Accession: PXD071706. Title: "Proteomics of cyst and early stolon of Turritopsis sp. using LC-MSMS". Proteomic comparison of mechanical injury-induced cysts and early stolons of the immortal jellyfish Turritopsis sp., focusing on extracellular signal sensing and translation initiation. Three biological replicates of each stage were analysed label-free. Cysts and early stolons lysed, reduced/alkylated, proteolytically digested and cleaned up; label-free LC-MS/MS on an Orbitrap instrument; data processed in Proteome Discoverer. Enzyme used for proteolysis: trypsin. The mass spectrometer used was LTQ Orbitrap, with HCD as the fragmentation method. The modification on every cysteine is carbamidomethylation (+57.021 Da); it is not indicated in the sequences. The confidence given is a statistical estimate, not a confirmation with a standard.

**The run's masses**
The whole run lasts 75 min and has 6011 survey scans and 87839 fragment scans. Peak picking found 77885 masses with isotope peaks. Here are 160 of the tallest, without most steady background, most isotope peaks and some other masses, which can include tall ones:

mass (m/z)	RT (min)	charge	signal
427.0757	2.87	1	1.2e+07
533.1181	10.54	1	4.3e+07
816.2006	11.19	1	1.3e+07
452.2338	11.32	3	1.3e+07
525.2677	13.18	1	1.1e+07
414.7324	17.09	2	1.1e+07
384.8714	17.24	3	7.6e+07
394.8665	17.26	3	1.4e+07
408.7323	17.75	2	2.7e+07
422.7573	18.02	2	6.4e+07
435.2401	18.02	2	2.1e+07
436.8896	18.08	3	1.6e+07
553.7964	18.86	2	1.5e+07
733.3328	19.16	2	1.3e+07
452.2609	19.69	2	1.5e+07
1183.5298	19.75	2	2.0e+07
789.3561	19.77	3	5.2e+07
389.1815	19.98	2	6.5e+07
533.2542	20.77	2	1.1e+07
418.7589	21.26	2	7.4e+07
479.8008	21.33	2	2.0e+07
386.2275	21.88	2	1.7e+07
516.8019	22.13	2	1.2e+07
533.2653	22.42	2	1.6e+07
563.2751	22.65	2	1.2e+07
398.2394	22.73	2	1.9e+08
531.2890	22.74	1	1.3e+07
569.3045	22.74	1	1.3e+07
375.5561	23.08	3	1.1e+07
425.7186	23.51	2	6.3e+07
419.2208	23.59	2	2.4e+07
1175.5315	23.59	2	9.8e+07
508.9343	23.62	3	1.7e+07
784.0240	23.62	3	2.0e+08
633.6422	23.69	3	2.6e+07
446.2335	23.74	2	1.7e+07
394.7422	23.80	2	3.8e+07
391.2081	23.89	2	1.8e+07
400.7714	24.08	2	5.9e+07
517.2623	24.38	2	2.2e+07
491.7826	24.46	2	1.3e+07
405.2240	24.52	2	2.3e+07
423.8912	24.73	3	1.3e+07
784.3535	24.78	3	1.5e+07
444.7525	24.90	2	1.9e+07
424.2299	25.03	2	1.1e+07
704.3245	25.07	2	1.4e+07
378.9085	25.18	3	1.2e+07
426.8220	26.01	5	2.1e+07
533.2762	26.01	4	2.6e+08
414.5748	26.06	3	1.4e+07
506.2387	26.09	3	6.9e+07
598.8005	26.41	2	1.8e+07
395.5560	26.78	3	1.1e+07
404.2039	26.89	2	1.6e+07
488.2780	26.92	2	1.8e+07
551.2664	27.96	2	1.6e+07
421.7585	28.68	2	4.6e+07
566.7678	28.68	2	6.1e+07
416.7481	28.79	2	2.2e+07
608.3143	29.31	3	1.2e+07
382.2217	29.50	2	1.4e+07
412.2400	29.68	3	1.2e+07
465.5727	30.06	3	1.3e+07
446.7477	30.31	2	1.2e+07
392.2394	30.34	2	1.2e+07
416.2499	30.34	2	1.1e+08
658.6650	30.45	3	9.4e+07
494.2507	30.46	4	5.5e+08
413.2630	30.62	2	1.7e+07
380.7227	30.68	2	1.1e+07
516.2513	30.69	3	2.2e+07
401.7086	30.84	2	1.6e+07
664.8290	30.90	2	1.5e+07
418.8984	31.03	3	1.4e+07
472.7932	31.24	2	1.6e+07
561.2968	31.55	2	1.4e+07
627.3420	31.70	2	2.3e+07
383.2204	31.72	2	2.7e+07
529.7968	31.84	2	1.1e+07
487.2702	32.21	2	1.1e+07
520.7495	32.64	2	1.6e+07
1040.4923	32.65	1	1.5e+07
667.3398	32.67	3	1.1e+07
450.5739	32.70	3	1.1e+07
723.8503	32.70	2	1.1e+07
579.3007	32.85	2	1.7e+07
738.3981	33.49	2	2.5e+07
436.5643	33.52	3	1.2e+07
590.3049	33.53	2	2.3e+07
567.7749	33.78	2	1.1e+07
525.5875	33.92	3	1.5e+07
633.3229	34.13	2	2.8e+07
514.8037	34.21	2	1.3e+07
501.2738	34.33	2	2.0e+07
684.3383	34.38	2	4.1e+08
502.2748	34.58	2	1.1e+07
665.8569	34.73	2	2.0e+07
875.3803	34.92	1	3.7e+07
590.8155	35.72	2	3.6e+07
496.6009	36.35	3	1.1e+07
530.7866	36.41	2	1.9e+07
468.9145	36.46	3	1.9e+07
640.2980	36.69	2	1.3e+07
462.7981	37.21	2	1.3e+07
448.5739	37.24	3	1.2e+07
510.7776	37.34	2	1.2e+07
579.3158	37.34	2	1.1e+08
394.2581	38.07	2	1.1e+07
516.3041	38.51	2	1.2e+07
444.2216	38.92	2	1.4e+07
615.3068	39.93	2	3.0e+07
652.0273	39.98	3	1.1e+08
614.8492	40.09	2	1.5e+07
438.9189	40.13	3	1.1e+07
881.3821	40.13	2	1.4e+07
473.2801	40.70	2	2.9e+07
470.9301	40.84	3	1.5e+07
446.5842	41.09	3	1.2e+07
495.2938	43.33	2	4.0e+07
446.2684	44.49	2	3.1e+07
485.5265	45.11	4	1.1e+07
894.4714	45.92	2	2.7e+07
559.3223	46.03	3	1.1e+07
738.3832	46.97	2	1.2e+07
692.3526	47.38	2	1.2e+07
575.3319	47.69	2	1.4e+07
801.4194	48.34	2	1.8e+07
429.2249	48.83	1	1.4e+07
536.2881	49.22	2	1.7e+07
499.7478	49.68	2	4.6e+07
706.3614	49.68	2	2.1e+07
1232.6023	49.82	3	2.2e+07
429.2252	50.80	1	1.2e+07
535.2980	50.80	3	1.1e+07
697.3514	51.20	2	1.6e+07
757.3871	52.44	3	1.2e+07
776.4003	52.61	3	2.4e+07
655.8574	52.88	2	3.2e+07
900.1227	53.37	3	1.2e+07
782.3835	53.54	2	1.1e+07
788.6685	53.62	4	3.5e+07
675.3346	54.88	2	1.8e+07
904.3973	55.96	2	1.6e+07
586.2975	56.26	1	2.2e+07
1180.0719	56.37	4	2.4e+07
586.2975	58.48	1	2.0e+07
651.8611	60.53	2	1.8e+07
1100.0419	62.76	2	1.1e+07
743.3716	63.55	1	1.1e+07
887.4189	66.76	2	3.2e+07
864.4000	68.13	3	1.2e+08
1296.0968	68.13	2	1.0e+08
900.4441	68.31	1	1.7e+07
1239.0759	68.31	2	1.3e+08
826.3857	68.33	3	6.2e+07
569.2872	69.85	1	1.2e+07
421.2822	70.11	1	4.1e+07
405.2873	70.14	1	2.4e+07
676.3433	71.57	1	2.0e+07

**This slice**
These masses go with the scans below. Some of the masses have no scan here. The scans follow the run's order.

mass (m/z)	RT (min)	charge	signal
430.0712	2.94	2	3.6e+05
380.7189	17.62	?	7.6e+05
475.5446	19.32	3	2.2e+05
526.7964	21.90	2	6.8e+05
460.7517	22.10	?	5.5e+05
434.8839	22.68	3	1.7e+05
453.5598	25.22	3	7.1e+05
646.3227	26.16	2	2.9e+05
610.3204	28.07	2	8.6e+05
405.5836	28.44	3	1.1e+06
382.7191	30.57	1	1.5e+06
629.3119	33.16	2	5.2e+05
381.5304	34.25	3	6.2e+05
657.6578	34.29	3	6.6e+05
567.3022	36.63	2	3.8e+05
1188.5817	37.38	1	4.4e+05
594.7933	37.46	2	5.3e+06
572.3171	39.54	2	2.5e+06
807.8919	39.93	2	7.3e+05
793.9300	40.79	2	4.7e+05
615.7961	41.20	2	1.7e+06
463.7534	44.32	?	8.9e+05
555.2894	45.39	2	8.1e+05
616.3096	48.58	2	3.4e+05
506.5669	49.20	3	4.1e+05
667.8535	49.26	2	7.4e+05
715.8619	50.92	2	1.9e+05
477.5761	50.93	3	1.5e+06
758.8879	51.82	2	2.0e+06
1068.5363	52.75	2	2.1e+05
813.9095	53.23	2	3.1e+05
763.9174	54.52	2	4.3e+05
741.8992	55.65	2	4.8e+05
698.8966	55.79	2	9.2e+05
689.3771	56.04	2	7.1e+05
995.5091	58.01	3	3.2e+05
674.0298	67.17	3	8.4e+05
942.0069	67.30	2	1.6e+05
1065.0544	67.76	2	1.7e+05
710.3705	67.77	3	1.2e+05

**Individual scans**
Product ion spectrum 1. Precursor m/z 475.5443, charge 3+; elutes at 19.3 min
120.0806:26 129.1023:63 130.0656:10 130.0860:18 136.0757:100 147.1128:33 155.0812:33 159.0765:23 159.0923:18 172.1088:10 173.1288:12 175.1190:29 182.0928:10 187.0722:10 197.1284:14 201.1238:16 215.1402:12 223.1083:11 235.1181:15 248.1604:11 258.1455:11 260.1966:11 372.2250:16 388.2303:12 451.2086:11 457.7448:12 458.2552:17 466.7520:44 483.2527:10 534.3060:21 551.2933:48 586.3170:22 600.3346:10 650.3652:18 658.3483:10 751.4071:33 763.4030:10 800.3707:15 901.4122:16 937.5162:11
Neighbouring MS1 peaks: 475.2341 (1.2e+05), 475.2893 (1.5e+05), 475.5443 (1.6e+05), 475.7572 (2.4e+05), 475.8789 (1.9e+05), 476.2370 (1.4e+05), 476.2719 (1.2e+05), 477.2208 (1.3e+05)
Ions assigned: 175.12 is y1, 800.37 is y7, 901.41 is y8, 451.21 is y8++, 223.11 is a2, 136.08 is Imm-Y, 159.09 is Imm-W
Peptide matches:
#1 YSSWTSTEHGNR	possible, 50%

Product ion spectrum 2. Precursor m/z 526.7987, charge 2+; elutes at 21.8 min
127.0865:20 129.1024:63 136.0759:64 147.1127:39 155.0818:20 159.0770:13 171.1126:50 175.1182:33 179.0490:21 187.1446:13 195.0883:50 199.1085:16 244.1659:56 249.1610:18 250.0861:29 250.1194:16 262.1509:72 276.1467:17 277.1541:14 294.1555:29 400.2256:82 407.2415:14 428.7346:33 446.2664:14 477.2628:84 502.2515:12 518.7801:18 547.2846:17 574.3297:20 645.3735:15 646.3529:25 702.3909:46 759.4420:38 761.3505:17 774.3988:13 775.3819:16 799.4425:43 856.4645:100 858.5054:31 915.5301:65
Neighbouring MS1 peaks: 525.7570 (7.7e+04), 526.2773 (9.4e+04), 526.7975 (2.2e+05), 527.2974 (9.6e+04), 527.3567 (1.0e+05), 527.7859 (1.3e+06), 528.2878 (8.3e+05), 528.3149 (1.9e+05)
Ions assigned: 175.12 is y1, 262.15 is y2, 547.28 is y5, 646.35 is y6, 759.44 is y7, 858.51 is y8, 915.53 is y9, 195.09 is b2, 294.16 is b3, 407.24 is b4, 276.15 is b3-H2O
Peptide matches:
#1 HGVIVAVDSR	confident, 99%
Another precursor seems to contribute: TPGPGAQSALR/2 at m/z 527.79, with 199.11 is b2, 574.33 is y5, 645.37 is y6, 702.39 is y7, 799.44 is y8, 856.46 is y9

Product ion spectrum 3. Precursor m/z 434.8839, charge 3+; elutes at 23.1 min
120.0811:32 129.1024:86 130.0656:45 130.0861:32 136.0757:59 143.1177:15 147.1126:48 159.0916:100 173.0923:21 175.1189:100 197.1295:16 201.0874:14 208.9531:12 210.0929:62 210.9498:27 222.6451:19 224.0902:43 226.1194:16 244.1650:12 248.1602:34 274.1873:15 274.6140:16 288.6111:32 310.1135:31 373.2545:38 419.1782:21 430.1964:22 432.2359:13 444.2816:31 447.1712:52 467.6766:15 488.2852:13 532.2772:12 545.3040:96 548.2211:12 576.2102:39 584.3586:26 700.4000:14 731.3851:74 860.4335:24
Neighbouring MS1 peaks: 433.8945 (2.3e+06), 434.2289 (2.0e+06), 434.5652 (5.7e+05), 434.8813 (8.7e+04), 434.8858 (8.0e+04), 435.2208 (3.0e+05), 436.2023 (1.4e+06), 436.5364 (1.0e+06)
Ions assigned: none made
Peptide matches: no confident match

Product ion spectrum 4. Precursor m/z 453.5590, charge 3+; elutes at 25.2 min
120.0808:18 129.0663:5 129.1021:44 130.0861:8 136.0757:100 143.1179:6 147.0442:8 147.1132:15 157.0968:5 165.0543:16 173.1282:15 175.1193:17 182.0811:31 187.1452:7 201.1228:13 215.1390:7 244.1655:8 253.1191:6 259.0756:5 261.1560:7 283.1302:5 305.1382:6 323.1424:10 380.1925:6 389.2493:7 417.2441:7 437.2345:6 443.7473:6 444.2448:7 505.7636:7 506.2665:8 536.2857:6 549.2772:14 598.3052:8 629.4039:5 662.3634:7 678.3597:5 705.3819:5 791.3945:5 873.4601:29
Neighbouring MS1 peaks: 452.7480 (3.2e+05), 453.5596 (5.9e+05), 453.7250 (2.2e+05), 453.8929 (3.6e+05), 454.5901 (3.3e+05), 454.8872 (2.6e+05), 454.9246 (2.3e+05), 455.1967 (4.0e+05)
Ions assigned: 175.12 is y1, 389.25 is y3, 549.28 is y4, 662.36 is y5, 873.46 is y7, 437.23 is y7++, 505.76 is y8++, 598.31 is y10++, 380.19 is y6-NH3++, 283.13 is b5-H2O++, 187.15 is int TL-CO, 215.14 is int TL, 136.08 is Imm-Y, 506.27 is y8++ 13C
Peptide matches:
#1 YGQHPNICTLR	confident, 99%

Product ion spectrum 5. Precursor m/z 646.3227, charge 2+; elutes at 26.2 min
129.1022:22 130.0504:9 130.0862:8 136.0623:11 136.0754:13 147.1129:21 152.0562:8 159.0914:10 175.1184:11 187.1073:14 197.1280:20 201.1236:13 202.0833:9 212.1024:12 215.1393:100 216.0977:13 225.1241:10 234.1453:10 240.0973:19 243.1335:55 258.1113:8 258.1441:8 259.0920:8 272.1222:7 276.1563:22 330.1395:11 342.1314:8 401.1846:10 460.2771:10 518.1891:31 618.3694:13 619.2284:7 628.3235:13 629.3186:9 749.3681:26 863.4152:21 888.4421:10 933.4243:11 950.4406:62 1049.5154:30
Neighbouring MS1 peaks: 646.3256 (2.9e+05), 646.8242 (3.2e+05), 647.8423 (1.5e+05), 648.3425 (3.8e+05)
Ions assigned: 147.11 is y1, 276.16 is y2, 460.28 is y4, 749.37 is y7, 863.42 is y8, 950.44 is y9, 1049.52 is y10, 243.13 is b2, 129.10 is y1-H2O, 130.09 is y1-NH3, 258.14 is y2-H2O, 933.42 is y9-NH3, 225.12 is b2-H2O, 215.14 is a2, 187.11 is int VS, 202.08 is int SN
Peptide matches:
#1 ELVSNSSDAIEK	confident, 99%

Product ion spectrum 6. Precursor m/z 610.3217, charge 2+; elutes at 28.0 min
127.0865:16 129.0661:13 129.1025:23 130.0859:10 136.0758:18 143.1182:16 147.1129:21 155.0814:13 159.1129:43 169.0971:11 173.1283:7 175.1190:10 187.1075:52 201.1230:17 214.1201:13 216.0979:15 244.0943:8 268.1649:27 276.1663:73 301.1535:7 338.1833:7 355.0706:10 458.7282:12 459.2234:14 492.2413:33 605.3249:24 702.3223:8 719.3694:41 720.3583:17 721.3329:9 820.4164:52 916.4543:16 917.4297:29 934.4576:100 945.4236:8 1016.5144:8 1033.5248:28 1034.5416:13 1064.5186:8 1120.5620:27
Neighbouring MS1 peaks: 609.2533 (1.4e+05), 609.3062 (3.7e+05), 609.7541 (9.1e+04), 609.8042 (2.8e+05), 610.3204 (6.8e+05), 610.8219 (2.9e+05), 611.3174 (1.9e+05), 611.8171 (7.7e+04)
Ions assigned: 175.12 is y1, 276.17 is y2, 492.24 is y4, 605.32 is y5, 719.37 is y6, 820.42 is y7, 934.46 is y8, 1033.52 is y9, 1120.56 is y10, 187.11 is b2, 916.45 is y8-H2O, 917.43 is y8-NH3, 458.73 is y8-H2O++, 459.22 is y8-NH3++, 169.10 is b2-H2O, 268.16 is b3-H2O, 159.11 is a2, 214.12 is int VN, 216.10 is int NT
Peptide matches:
#1 VSVNTNITDTR	confident, 99%

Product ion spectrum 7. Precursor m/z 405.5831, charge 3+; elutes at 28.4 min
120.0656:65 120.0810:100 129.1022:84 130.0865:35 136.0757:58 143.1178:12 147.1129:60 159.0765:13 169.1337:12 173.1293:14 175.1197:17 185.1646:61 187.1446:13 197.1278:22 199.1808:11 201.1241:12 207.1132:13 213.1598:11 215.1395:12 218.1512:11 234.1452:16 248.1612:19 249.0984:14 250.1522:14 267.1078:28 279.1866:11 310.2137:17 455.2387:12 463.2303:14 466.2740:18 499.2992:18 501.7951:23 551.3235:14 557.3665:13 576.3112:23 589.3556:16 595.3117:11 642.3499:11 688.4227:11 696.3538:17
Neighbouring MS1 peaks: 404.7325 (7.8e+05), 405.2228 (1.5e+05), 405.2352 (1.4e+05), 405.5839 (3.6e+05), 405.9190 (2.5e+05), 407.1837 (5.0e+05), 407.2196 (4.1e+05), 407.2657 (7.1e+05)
Ions assigned: 147.11 is y1, 248.16 is y2, 589.36 is y5, 688.42 is y6, 466.27 is y8++, 501.80 is y9++, 551.32 is y10++, 213.16 is b2, 129.10 is y1-H2O, 130.09 is y1-NH3, 185.16 is a2
Peptide matches:
#1 LVADKVEVITK	confident, 99%

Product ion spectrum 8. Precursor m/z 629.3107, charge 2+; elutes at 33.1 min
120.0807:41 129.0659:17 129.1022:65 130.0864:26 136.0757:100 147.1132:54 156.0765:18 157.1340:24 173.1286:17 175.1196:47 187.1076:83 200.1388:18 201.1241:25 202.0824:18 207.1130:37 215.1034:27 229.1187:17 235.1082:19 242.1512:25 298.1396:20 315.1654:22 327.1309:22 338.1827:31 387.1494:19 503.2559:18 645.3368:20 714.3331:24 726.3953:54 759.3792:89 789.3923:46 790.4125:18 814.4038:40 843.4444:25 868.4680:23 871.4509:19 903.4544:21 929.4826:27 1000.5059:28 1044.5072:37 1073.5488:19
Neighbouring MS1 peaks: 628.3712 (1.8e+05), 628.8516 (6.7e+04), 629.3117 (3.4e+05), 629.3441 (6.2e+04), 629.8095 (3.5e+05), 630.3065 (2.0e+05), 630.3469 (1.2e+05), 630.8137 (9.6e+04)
Ions assigned: 147.11 is y1, 814.40 is y7, 129.10 is y1-H2O, 130.09 is y1-NH3, 327.13 is b4-H2O, 136.08 is Imm-Y
Peptide matches:
#1 GDATVNYGLGYK	possible, 60%

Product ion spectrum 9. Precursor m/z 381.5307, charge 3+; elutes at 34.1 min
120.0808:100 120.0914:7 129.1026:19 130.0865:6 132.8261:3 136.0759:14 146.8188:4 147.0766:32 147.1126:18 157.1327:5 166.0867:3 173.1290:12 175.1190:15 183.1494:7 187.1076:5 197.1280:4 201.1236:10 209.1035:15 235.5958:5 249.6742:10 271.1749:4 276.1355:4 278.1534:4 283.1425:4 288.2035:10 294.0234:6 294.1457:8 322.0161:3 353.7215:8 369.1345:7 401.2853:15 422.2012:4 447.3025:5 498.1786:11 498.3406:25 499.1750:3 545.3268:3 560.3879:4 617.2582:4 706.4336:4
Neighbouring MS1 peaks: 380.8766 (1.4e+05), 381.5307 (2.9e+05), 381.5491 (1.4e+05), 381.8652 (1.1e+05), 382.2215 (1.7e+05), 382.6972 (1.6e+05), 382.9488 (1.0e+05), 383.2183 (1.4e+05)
Ions assigned: 175.12 is y1, 288.20 is y2, 401.29 is y3, 498.34 is y4, 249.67 is y4++, 209.10 is b2, 369.13 is b3, 498.18 is b4, 271.17 is y2-NH3, 120.08 is Imm-F
Peptide matches:
#1 AHCEFPLLR	confident, 98%

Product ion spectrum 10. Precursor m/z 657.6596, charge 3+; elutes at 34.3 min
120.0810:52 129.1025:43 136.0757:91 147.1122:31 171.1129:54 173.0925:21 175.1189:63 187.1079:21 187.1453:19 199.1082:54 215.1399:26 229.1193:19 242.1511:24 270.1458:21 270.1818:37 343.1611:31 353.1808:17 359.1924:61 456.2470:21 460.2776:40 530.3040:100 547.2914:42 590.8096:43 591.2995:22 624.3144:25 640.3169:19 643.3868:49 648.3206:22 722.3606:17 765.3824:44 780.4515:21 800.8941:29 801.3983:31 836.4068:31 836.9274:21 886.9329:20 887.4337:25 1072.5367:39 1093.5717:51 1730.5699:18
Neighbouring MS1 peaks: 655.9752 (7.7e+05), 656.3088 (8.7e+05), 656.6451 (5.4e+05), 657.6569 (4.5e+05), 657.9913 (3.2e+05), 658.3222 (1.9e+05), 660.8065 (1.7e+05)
Ions assigned: 175.12 is y1, 530.30 is y5, 643.39 is y6, 780.45 is y7, 1093.57 is y10, 547.29 is y10++, 590.81 is y11++, 648.32 is y12++, 800.89 is y15++, 836.41 is y16++, 886.93 is y17++, 199.11 is b2, 353.18 is b4-H2O, 171.11 is a2, 173.09 is int TA, 270.15 is int PTA, 270.18 is int IGV, 120.08 is Imm-F, 801.40 is y15++ 13C, 887.43 is y17++ 13C
Peptide matches:
#1 TPTAASFDSPESHIGVAQR	confident, 99%

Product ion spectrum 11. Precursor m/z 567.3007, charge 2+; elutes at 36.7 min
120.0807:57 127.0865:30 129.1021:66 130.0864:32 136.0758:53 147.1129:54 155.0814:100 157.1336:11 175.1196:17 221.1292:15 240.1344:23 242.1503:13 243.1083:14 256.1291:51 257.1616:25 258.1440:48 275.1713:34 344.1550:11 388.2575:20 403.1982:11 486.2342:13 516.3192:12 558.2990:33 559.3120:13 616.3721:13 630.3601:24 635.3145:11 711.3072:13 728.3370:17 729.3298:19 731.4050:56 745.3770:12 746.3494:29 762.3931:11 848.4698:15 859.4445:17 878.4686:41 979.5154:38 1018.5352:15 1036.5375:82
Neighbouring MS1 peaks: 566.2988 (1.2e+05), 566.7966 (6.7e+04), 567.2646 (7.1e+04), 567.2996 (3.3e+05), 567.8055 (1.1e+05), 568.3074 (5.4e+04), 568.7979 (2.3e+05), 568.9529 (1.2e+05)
Ions assigned: 147.11 is y1, 275.17 is y2, 388.26 is y3, 516.32 is y4, 630.36 is y5, 731.41 is y6, 878.47 is y7, 979.52 is y8, 1036.54 is y9, 155.08 is b2, 256.13 is b3, 403.20 is b4, 746.35 is b7, 859.44 is b8, 129.10 is y1-H2O, 130.09 is y1-NH3, 257.16 is y2-H2O, 258.14 is y2-NH3, 1018.54 is y9-H2O, 486.23 is b5-H2O, 728.34 is b7-H2O, 729.33 is b7-NH3, 127.09 is a2, 558.30 is parent-H2O++, 242.15 is int QI, 243.11 is int NQ, 344.16 is int TNQ, 120.08 is Imm-F
Peptide matches:
#1 PGTFTNQIQK	confident, 99%

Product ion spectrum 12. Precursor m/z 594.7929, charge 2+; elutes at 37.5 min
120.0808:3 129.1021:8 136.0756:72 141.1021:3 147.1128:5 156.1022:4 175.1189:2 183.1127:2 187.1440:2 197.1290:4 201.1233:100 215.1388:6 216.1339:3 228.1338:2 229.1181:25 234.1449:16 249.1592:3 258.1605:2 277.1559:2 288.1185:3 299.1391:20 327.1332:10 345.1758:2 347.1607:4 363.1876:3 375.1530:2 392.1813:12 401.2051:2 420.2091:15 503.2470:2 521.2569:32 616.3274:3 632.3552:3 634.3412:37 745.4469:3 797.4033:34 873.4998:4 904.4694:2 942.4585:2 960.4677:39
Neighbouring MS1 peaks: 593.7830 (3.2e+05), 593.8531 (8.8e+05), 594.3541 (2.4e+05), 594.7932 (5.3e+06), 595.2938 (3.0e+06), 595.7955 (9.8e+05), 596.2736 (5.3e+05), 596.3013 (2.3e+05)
Ions assigned: 147.11 is y1, 234.14 is y2, 363.19 is y3, 420.21 is y4, 521.26 is y5, 634.34 is y6, 797.40 is y7, 960.47 is y8, 229.12 is b2, 392.18 is b3, 129.10 is y1-H2O, 216.13 is y2-H2O, 345.18 is y3-H2O, 503.25 is y5-H2O, 616.33 is y6-H2O, 942.46 is y8-H2O, 201.12 is a2, 187.14 is int IT-CO, 197.13 is int IT-H2O, 215.14 is int IT, 249.16 is int IY-CO, 277.16 is int IY, 288.12 is int TGE, 299.14 is int YY-CO, 327.13 is int YY, 375.15 is int TGES, 401.21 is int ITGE, 136.08 is Imm-Y
Peptide matches:
#1 DIYYITGESK	confident, 99%

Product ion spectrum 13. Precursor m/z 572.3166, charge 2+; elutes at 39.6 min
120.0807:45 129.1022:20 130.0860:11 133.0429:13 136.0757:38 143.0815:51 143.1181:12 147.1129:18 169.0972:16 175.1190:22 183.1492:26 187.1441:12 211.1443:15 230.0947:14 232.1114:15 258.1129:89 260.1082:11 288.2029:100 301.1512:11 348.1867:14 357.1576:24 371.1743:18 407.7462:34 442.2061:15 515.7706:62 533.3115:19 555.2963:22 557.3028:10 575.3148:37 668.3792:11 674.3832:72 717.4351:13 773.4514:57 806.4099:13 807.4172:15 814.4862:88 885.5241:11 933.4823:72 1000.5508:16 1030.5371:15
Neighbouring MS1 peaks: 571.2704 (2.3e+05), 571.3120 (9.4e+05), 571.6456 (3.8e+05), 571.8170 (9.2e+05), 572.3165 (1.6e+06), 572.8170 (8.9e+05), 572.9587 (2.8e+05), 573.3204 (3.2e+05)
Ions assigned: 175.12 is y1, 288.20 is y2, 575.31 is y5, 674.38 is y6, 773.45 is y7, 933.48 is y8, 1030.54 is y9, 515.77 is y9++, 211.14 is b2, 371.17 is b3, 557.30 is y5-H2O, 183.15 is a2, 232.11 is int CV-CO, 260.11 is int CV, 357.16 is int PCV, 133.04 is Imm-C(cam)
Peptide matches:
#1 LPCVVTADLR	confident, 99%

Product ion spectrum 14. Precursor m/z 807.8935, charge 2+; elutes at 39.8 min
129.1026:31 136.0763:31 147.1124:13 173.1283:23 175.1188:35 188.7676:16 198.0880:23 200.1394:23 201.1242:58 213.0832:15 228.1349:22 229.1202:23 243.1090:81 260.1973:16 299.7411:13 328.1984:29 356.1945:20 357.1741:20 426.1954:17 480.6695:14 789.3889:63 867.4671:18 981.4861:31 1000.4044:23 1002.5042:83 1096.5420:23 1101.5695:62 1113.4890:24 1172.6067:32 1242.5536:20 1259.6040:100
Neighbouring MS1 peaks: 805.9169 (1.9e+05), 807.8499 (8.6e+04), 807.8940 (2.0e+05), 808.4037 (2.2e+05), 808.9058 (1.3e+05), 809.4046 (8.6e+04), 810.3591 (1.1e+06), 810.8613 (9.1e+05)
Ions assigned: 147.11 is y1, 260.20 is y2, 867.47 is y8, 981.49 is y9, 1096.54 is y10, 1259.60 is y11, 243.11 is b3, 356.19 is b4, 129.10 is y1-H2O, 1242.55 is y11-NH3, 328.20 is a4, 136.08 is Imm-Y
Peptide matches:
#1 AGNIYDNGTTSFNLK	confident, 99%

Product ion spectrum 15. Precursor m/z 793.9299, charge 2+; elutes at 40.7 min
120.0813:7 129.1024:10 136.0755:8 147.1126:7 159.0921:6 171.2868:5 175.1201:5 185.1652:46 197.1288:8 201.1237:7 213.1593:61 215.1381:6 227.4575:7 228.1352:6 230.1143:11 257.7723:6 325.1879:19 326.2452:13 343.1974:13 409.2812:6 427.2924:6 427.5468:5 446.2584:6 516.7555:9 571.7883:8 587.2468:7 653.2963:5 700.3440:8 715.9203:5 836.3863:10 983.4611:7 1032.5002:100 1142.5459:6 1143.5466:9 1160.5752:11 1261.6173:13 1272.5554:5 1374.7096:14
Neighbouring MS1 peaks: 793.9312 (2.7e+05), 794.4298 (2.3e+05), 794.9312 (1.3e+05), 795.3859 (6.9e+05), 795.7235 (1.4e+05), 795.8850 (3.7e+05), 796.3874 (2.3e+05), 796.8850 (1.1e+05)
Ions assigned: 147.11 is y1, 446.26 is y4, 836.39 is y7, 1032.50 is y9, 516.76 is y9++, 1160.58 is y10, 1261.62 is y11, 1374.71 is y12, 213.16 is b2, 326.25 is b3, 427.29 is b4, 129.10 is y1-H2O, 1142.55 is y10-H2O, 1143.55 is y10-NH3, 571.79 is y10-H2O++, 409.28 is b4-H2O, 185.17 is a2, 197.13 is int PV, 215.14 is int LT, 230.11 is int TQ, 325.19 is int QPV, 343.20 is int LTQ, 587.25 is int PVCTE
Peptide matches:
#1 IVLTQPVCTEIGEK	confident, 99%

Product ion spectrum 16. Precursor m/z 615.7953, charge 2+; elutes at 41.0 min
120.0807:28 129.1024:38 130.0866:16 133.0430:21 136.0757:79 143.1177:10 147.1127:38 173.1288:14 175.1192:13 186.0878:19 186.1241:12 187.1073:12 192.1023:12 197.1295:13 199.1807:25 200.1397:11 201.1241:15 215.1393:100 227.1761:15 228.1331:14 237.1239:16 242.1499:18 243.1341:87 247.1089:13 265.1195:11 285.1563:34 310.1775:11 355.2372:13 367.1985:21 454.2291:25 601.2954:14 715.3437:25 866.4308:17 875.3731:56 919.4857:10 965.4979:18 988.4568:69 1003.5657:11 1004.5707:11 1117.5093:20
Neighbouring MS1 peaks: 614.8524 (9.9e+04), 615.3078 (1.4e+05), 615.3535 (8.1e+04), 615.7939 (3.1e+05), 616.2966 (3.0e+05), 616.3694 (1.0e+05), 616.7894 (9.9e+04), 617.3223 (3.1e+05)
Ions assigned: 147.11 is y1, 310.18 is y2, 367.20 is y3, 454.23 is y4, 601.30 is y5, 715.34 is y6, 875.37 is y7, 988.46 is y8, 1117.51 is y9, 243.13 is b2, 129.10 is y1-H2O, 130.09 is y1-NH3, 215.14 is a2, 120.08 is Imm-F, 133.04 is Imm-C(cam), 136.08 is Imm-Y
Peptide matches:
#1 LELCNFSGYK	confident, 99%

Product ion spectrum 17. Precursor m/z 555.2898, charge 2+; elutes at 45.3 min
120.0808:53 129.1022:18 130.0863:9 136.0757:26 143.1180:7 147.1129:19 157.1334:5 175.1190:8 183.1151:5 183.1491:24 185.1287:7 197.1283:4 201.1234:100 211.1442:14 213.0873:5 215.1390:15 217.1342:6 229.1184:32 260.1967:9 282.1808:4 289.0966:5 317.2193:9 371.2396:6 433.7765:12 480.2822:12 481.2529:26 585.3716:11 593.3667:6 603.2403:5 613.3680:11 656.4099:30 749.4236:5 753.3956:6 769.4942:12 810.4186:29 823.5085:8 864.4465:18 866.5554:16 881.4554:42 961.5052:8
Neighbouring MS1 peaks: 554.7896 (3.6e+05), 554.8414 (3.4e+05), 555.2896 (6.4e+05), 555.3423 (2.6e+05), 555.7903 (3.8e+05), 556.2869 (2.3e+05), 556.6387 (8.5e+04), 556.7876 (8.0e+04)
Ions assigned: 147.11 is y1, 260.20 is y2, 317.22 is y3, 480.28 is y4, 593.37 is y5, 753.40 is y6, 810.42 is y7, 881.46 is y8, 229.12 is b2, 129.10 is y1-H2O, 130.09 is y1-NH3, 201.12 is a2, 157.13 is int LA-CO, 185.13 is int LA, 289.10 is int AGC, 136.08 is Imm-Y
Peptide matches:
#1 DLAGCIYGIK	confident, 99%

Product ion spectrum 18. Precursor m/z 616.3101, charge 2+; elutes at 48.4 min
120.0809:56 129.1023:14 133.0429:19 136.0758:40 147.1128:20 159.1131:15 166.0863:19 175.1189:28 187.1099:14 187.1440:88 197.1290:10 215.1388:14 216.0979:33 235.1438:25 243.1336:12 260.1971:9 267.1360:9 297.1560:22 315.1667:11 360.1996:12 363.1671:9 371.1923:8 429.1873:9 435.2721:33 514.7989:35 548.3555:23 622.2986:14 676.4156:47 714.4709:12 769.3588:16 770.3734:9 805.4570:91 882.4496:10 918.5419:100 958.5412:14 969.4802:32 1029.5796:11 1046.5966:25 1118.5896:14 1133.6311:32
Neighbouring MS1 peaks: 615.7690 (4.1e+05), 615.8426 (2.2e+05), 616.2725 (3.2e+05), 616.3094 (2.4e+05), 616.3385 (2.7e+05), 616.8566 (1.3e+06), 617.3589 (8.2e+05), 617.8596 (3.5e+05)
Ions assigned: 175.12 is y1, 360.20 is y3, 622.30 is y5, 769.36 is y6, 882.45 is y7, 969.48 is y8, 235.14 is a2, 120.08 is Imm-F, 136.08 is Imm-Y
Peptide matches:
#1 VYSLFFDQGR	confident, 99%

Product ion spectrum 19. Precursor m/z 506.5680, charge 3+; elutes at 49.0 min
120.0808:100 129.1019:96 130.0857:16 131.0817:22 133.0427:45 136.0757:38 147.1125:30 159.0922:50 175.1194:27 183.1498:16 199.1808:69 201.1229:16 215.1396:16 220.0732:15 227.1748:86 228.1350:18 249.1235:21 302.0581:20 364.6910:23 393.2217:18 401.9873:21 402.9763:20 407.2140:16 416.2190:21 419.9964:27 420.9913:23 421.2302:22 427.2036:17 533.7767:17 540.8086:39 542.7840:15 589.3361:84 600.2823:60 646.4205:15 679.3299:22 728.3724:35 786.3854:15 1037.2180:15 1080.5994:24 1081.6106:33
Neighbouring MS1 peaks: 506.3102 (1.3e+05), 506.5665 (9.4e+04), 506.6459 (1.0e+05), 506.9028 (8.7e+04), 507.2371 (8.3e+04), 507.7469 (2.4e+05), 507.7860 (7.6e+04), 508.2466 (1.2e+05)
Ions assigned: 175.12 is y1, 600.28 is y4, 728.37 is y5, 364.69 is y5++, 421.23 is y6++, 542.78 is y8++, 679.33 is y10++, 533.78 is y8-H2O++, 133.04 is a1, 220.07 is a2, 120.08 is Imm-F, 136.08 is Imm-Y, 159.09 is Imm-W
Peptide matches:
#1 CSWQDIKDYFR	probable, 90%

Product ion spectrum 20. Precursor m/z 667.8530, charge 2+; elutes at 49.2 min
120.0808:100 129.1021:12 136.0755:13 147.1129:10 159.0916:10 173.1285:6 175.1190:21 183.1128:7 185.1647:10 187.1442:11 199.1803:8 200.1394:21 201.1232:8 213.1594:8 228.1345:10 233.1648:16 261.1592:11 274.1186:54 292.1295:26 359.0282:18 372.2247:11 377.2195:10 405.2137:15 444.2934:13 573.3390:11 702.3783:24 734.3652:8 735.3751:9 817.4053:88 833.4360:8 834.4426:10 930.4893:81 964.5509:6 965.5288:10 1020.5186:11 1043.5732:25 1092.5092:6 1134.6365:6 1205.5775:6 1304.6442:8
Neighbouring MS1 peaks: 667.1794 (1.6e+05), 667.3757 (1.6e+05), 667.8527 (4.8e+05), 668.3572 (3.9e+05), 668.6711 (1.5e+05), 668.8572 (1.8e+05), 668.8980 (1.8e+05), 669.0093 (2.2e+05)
Ions assigned: none made
Peptide matches: unknown

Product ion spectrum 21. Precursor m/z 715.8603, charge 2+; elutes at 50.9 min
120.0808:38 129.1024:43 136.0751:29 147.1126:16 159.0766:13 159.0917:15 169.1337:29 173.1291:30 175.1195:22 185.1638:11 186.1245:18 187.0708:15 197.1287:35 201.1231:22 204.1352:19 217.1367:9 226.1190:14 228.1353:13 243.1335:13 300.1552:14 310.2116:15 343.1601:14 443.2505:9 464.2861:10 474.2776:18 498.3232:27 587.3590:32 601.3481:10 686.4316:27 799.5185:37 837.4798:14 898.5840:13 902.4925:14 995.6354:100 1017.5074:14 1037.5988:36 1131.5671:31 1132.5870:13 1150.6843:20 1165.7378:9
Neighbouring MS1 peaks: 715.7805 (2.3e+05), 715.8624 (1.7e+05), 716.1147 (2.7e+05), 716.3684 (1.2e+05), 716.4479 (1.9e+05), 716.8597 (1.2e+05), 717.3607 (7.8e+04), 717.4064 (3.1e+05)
Ions assigned: 147.11 is y1, 204.14 is y2, 464.29 is y4, 601.35 is y5, 902.49 is y8, 1017.51 is y9, 1131.57 is y10, 187.07 is b2, 300.16 is b3, 129.10 is y1-H2O, 186.12 is y2-H2O, 159.08 is a2, 343.16 is int IND, 120.08 is Imm-F
Peptide matches:
#1 DAINDMGLHFLGK	confident, 99%

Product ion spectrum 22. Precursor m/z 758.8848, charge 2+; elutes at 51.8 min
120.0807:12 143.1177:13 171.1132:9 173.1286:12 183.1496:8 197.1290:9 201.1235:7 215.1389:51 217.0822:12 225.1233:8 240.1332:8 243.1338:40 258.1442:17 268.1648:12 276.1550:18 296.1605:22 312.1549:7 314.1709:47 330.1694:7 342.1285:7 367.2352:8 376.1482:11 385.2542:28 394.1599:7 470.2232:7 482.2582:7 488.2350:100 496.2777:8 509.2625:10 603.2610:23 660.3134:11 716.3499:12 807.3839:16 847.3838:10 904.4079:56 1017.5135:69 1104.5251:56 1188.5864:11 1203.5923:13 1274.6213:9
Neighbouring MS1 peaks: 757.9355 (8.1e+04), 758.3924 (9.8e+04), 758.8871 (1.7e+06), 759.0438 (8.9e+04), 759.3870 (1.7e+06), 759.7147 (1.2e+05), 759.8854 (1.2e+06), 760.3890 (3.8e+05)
Ions assigned: 276.16 is y2, 488.24 is y4, 603.26 is y5, 716.35 is y6, 847.38 is y7, 904.41 is y8, 1104.53 is y10, 1203.59 is y11, 1274.62 is y12, 243.13 is b2, 314.17 is b3, 258.14 is y2-H2O, 470.22 is y4-H2O, 225.12 is b2-H2O, 296.16 is b3-H2O, 482.26 is b5-H2O, 215.14 is a2, 143.12 is int AV-CO, 171.11 is int AV, 173.13 is int SL-CO, 201.12 is int SL, 342.13 is int PDE
Peptide matches:
#1 EIAVSLGMLDPDEK	confident, 99%

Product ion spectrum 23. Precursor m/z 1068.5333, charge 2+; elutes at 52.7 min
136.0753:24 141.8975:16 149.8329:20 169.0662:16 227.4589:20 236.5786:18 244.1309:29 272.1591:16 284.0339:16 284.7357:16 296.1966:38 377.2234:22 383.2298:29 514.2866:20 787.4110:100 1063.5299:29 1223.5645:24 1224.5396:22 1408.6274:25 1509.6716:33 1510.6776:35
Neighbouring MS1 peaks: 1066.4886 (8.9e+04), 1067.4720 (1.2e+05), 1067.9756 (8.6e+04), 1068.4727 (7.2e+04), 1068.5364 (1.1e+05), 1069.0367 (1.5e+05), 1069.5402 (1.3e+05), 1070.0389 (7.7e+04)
Ions assigned: 377.22 is y3, 787.41 is y7, 1063.53 is y9, 1223.56 is y10, 1408.63 is y12, 1509.67 is y13, 514.29 is b5, 296.20 is b3-H2O, 272.16 is int TVA, 1510.68 is y13 13C
Peptide matches:
#1 LTVAEITNACFEPANQMVK	possible, 45%
#2 ITVAEITNACFEPANQMVK	possible, 45%
The I/L forms fit the peaks equally well.

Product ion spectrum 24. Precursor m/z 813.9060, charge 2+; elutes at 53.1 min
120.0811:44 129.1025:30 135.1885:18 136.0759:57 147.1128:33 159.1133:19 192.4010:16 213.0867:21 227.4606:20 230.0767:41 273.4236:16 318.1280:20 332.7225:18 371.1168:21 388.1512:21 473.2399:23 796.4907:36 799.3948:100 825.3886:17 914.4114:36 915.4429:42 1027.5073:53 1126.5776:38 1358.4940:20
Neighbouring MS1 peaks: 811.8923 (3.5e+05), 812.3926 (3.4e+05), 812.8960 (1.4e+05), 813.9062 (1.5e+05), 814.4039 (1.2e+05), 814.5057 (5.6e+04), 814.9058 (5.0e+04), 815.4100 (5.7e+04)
Ions assigned: 147.11 is y1, 799.39 is y7, 1027.51 is y9, 1126.58 is y10, 230.08 is b2, 388.15 is b4, 129.10 is y1-H2O, 371.12 is b4-NH3, 213.09 is int DP, 120.08 is Imm-F, 136.08 is Imm-Y
Peptide matches:
#1 DNTGLVLDPYFSGTK	confident, 99%

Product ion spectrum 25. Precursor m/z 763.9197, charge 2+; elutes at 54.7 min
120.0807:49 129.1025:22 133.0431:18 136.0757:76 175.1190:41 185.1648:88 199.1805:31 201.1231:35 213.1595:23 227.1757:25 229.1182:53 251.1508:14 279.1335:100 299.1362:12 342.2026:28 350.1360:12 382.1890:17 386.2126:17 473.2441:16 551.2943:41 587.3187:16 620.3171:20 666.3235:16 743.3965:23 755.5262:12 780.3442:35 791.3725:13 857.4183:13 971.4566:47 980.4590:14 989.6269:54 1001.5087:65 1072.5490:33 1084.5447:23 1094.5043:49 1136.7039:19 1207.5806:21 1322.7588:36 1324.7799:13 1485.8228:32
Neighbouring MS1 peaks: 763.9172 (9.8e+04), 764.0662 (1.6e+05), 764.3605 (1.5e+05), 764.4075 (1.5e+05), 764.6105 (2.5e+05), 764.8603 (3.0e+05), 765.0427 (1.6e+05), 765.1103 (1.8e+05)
Ions assigned: 175.12 is y1, 791.37 is y7, 1001.51 is y9, 1072.55 is y10, 229.12 is b2, 342.20 is b3, 201.12 is a2
Peptide matches:
#1 VELIAPIAMDEGLR	probable, 90%

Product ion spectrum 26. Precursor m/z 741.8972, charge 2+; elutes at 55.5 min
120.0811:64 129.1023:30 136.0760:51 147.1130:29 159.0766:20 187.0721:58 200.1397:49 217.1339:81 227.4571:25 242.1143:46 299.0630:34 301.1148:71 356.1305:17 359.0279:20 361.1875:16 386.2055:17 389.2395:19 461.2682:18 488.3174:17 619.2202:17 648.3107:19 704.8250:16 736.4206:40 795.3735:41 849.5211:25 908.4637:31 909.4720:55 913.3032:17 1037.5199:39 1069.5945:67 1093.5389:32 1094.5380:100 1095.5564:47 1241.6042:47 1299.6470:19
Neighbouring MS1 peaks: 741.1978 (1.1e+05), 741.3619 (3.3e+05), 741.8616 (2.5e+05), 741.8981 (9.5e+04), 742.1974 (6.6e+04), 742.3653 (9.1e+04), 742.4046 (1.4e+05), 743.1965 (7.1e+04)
Ions assigned: none made
Peptide matches: unassigned

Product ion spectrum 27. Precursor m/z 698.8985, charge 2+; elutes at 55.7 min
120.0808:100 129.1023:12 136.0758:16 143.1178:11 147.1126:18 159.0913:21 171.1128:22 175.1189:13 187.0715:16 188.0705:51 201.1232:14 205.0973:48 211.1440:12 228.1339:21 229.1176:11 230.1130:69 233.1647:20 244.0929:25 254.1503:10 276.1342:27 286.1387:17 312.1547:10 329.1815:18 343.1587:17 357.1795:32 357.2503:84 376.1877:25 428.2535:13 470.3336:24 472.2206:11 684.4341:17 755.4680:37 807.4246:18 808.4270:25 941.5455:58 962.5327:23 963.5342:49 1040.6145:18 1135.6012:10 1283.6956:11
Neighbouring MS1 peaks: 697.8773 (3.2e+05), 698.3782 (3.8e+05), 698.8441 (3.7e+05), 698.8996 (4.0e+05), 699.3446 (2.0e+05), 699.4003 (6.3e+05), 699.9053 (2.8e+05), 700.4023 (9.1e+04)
Ions assigned: 147.11 is y1, 357.25 is y3, 470.33 is y4, 684.43 is y6, 1040.61 is y9, 1283.70 is y12, 171.11 is b2, 228.13 is b3, 357.18 is b4, 129.10 is y1-H2O, 143.12 is a2, 329.18 is a4, 244.09 is int GGE, 159.09 is Imm-W
Peptide matches:
#1 LGGELWGVDIPLK	confident, 99%

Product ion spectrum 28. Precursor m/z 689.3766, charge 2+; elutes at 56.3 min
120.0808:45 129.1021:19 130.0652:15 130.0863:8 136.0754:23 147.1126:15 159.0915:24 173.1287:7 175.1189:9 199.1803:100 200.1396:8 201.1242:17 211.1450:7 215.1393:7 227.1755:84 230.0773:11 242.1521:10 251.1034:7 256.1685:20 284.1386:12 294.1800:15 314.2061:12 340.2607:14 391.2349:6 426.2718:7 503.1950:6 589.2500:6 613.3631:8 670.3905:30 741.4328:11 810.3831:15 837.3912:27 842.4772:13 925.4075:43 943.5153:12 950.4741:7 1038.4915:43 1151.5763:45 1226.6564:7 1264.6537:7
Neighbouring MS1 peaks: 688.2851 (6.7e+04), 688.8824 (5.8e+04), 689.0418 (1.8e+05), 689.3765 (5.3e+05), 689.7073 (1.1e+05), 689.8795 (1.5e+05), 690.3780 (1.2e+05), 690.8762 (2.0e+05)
Ions assigned: 147.11 is y1, 294.18 is y2, 810.38 is y6, 925.41 is y7, 1038.49 is y8, 1151.58 is y9, 1264.65 is y10, 227.18 is b2, 340.26 is b3, 129.10 is y1-H2O, 130.09 is y1-NH3, 199.18 is a2, 503.20 is int LDCN, 120.08 is Imm-F
Peptide matches:
#1 ILLLDCNLEFK	confident, 99%

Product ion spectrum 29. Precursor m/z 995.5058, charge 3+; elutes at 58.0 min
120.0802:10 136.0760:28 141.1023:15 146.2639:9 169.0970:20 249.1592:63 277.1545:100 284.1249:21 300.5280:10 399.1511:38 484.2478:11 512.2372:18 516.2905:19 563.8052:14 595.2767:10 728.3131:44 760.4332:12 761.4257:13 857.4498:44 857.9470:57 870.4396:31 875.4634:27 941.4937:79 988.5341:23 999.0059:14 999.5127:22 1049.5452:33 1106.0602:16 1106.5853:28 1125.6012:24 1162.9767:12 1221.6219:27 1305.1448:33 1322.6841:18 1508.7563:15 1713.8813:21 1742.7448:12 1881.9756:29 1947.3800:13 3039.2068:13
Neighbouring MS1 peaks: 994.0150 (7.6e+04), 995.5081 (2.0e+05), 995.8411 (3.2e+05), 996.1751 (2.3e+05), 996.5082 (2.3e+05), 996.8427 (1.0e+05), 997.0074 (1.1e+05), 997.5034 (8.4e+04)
Ions assigned: 760.43 is y7, 875.46 is y8, 988.53 is y9, 1125.60 is y10, 1713.88 is y16, 857.45 is y16++, 1881.98 is y18, 941.49 is y18++, 1049.55 is y20++, 1106.06 is y21++, 1305.14 is y25++, 277.15 is b2, 999.01 is b19++, 249.16 is a2, 141.10 is int PA-CO, 169.10 is int PA, 284.12 is int PAD, 399.15 is int PADD, 512.24 is int PADDL, 120.08 is Imm-F, 136.08 is Imm-Y, 857.95 is y16++ 13C, 999.51 is b19++ 13C
Peptide matches:
#1 IYVPADDLTDPAPATTFAHLDANTVLSR	probable, 90%

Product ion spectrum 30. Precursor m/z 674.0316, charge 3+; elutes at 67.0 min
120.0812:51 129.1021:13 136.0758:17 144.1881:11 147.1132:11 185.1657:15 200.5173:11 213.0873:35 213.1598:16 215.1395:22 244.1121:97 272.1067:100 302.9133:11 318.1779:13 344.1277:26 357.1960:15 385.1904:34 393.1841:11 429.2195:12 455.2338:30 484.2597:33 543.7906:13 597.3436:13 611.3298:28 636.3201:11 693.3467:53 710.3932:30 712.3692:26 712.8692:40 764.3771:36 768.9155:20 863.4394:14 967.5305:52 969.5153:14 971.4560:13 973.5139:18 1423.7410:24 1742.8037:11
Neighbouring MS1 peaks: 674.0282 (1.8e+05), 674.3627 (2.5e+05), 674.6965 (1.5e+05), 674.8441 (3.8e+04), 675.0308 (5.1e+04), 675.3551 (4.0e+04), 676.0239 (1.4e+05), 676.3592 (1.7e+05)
Ions assigned: 147.11 is y1, 318.18 is y3, 455.23 is y4, 611.33 is y6, 710.39 is y7, 1423.74 is y14, 712.37 is y14++, 272.11 is b2, 385.19 is b3, 597.34 is b5, 129.10 is y1-H2O, 244.11 is a2, 357.20 is a3, 185.17 is int IV-CO, 213.16 is int IV, 712.87 is y14++ 13C
Peptide matches:
#1 [Delta:H(2)C(2)]-NMIIVPEMIGSVVGVHNGK	unlikely, 30%
#2 [Delta:H(2)C(2)]-NMIVIPEMIGSVVGVHNGK	unlikely, 5%
The peaks leave doubt about the order of one residue pair.

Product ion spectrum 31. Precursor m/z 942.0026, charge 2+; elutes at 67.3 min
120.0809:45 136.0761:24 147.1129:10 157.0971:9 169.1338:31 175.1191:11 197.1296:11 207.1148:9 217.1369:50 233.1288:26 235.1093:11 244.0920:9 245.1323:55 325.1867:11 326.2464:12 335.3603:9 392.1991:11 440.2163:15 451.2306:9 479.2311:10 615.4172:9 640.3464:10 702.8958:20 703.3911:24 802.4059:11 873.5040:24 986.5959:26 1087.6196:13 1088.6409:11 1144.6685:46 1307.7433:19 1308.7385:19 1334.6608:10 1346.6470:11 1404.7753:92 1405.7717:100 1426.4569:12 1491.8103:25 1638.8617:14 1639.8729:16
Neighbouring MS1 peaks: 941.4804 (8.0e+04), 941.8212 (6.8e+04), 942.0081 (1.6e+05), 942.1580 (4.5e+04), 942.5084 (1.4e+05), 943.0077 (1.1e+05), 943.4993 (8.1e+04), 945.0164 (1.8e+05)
Ions assigned: 175.12 is y1, 615.42 is y5, 873.50 is y7, 986.60 is y8, 1087.62 is y9, 1144.67 is y10, 1307.74 is y11, 1404.78 is y12, 702.90 is y12++, 1491.81 is y13, 1638.86 is y14, 245.13 is b2, 392.20 is b3, 479.23 is b4, 217.14 is a2, 207.11 is int FS-CO, 235.11 is int FS, 120.08 is Imm-F, 136.08 is Imm-Y, 703.39 is y12++ 13C, 1308.74 is y11 13C, 1405.77 is y12 13C, 1639.87 is y14 13C
Peptide matches:
#1 IMFSPYGTIEELTILR	confident, 99%

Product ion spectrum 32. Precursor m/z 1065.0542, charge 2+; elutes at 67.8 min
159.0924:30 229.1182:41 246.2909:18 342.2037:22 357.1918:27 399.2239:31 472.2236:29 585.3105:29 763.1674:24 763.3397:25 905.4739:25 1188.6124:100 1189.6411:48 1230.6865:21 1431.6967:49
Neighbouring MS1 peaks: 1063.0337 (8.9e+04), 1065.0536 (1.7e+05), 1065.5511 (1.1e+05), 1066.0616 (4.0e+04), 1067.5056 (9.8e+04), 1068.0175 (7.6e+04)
Ions assigned: 905.47 is y8, 1188.61 is y11, 1431.70 is y13, 229.12 is b2, 342.20 is b3, 399.22 is b4, 585.31 is b5, 357.19 is int IGW, 159.09 is Imm-W
Peptide matches:
#1 DIIGWIDQPSVELSNALMK	probable, 90%

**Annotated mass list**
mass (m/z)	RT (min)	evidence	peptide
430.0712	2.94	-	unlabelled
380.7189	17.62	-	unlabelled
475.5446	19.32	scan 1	YSSWTSTEHGNR (only a guess)
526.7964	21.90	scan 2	HGVIVAVDSR
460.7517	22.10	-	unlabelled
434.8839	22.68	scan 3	unlabelled
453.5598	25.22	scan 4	YGQHPNICTLR
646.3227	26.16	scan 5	ELVSNSSDAIEK
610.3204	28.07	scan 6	VSVNTNITDTR
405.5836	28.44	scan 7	LVADKVEVITK
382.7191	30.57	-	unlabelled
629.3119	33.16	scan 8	GDATVNYGLGYK (uncertain)
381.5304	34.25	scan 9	AHCEFPLLR
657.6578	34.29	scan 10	TPTAASFDSPESHIGVAQR
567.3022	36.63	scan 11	PGTFTNQIQK
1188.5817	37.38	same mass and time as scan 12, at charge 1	DIYYITGESK
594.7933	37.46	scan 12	DIYYITGESK
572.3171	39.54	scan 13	LPCVVTADLR
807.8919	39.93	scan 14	AGNIYDNGTTSFNLK
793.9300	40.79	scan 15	IVLTQPVCTEIGEK
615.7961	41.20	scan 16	LELCNFSGYK
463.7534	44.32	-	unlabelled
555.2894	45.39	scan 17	DLAGCIYGIK
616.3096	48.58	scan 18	VYSLFFDQGR
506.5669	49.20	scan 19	CSWQDIKDYFR
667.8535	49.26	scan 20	unlabelled
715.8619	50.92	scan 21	DAINDMGLHFLGK
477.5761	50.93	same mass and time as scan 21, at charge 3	DAINDMGLHFLGK
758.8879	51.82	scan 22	EIAVSLGMLDPDEK
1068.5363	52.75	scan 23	LTVAEITNACFEPANQMVK (I or L uncertain)
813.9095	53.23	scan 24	DNTGLVLDPYFSGTK
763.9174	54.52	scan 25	VELIAPIAMDEGLR
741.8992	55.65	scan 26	unlabelled
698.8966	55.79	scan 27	LGGELWGVDIPLK
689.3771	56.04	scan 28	ILLLDCNLEFK
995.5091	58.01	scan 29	IYVPADDLTDPAPATTFAHLDANTVLSR
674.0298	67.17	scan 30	[Delta:H(2)C(2)]-NMIIVPEMIGSVVGVHNGK (only a guess)
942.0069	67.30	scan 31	IMFSPYGTIEELTILR
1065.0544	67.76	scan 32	DIIGWIDQPSVELSNALMK
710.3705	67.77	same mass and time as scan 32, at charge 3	DIIGWIDQPSVELSNALMK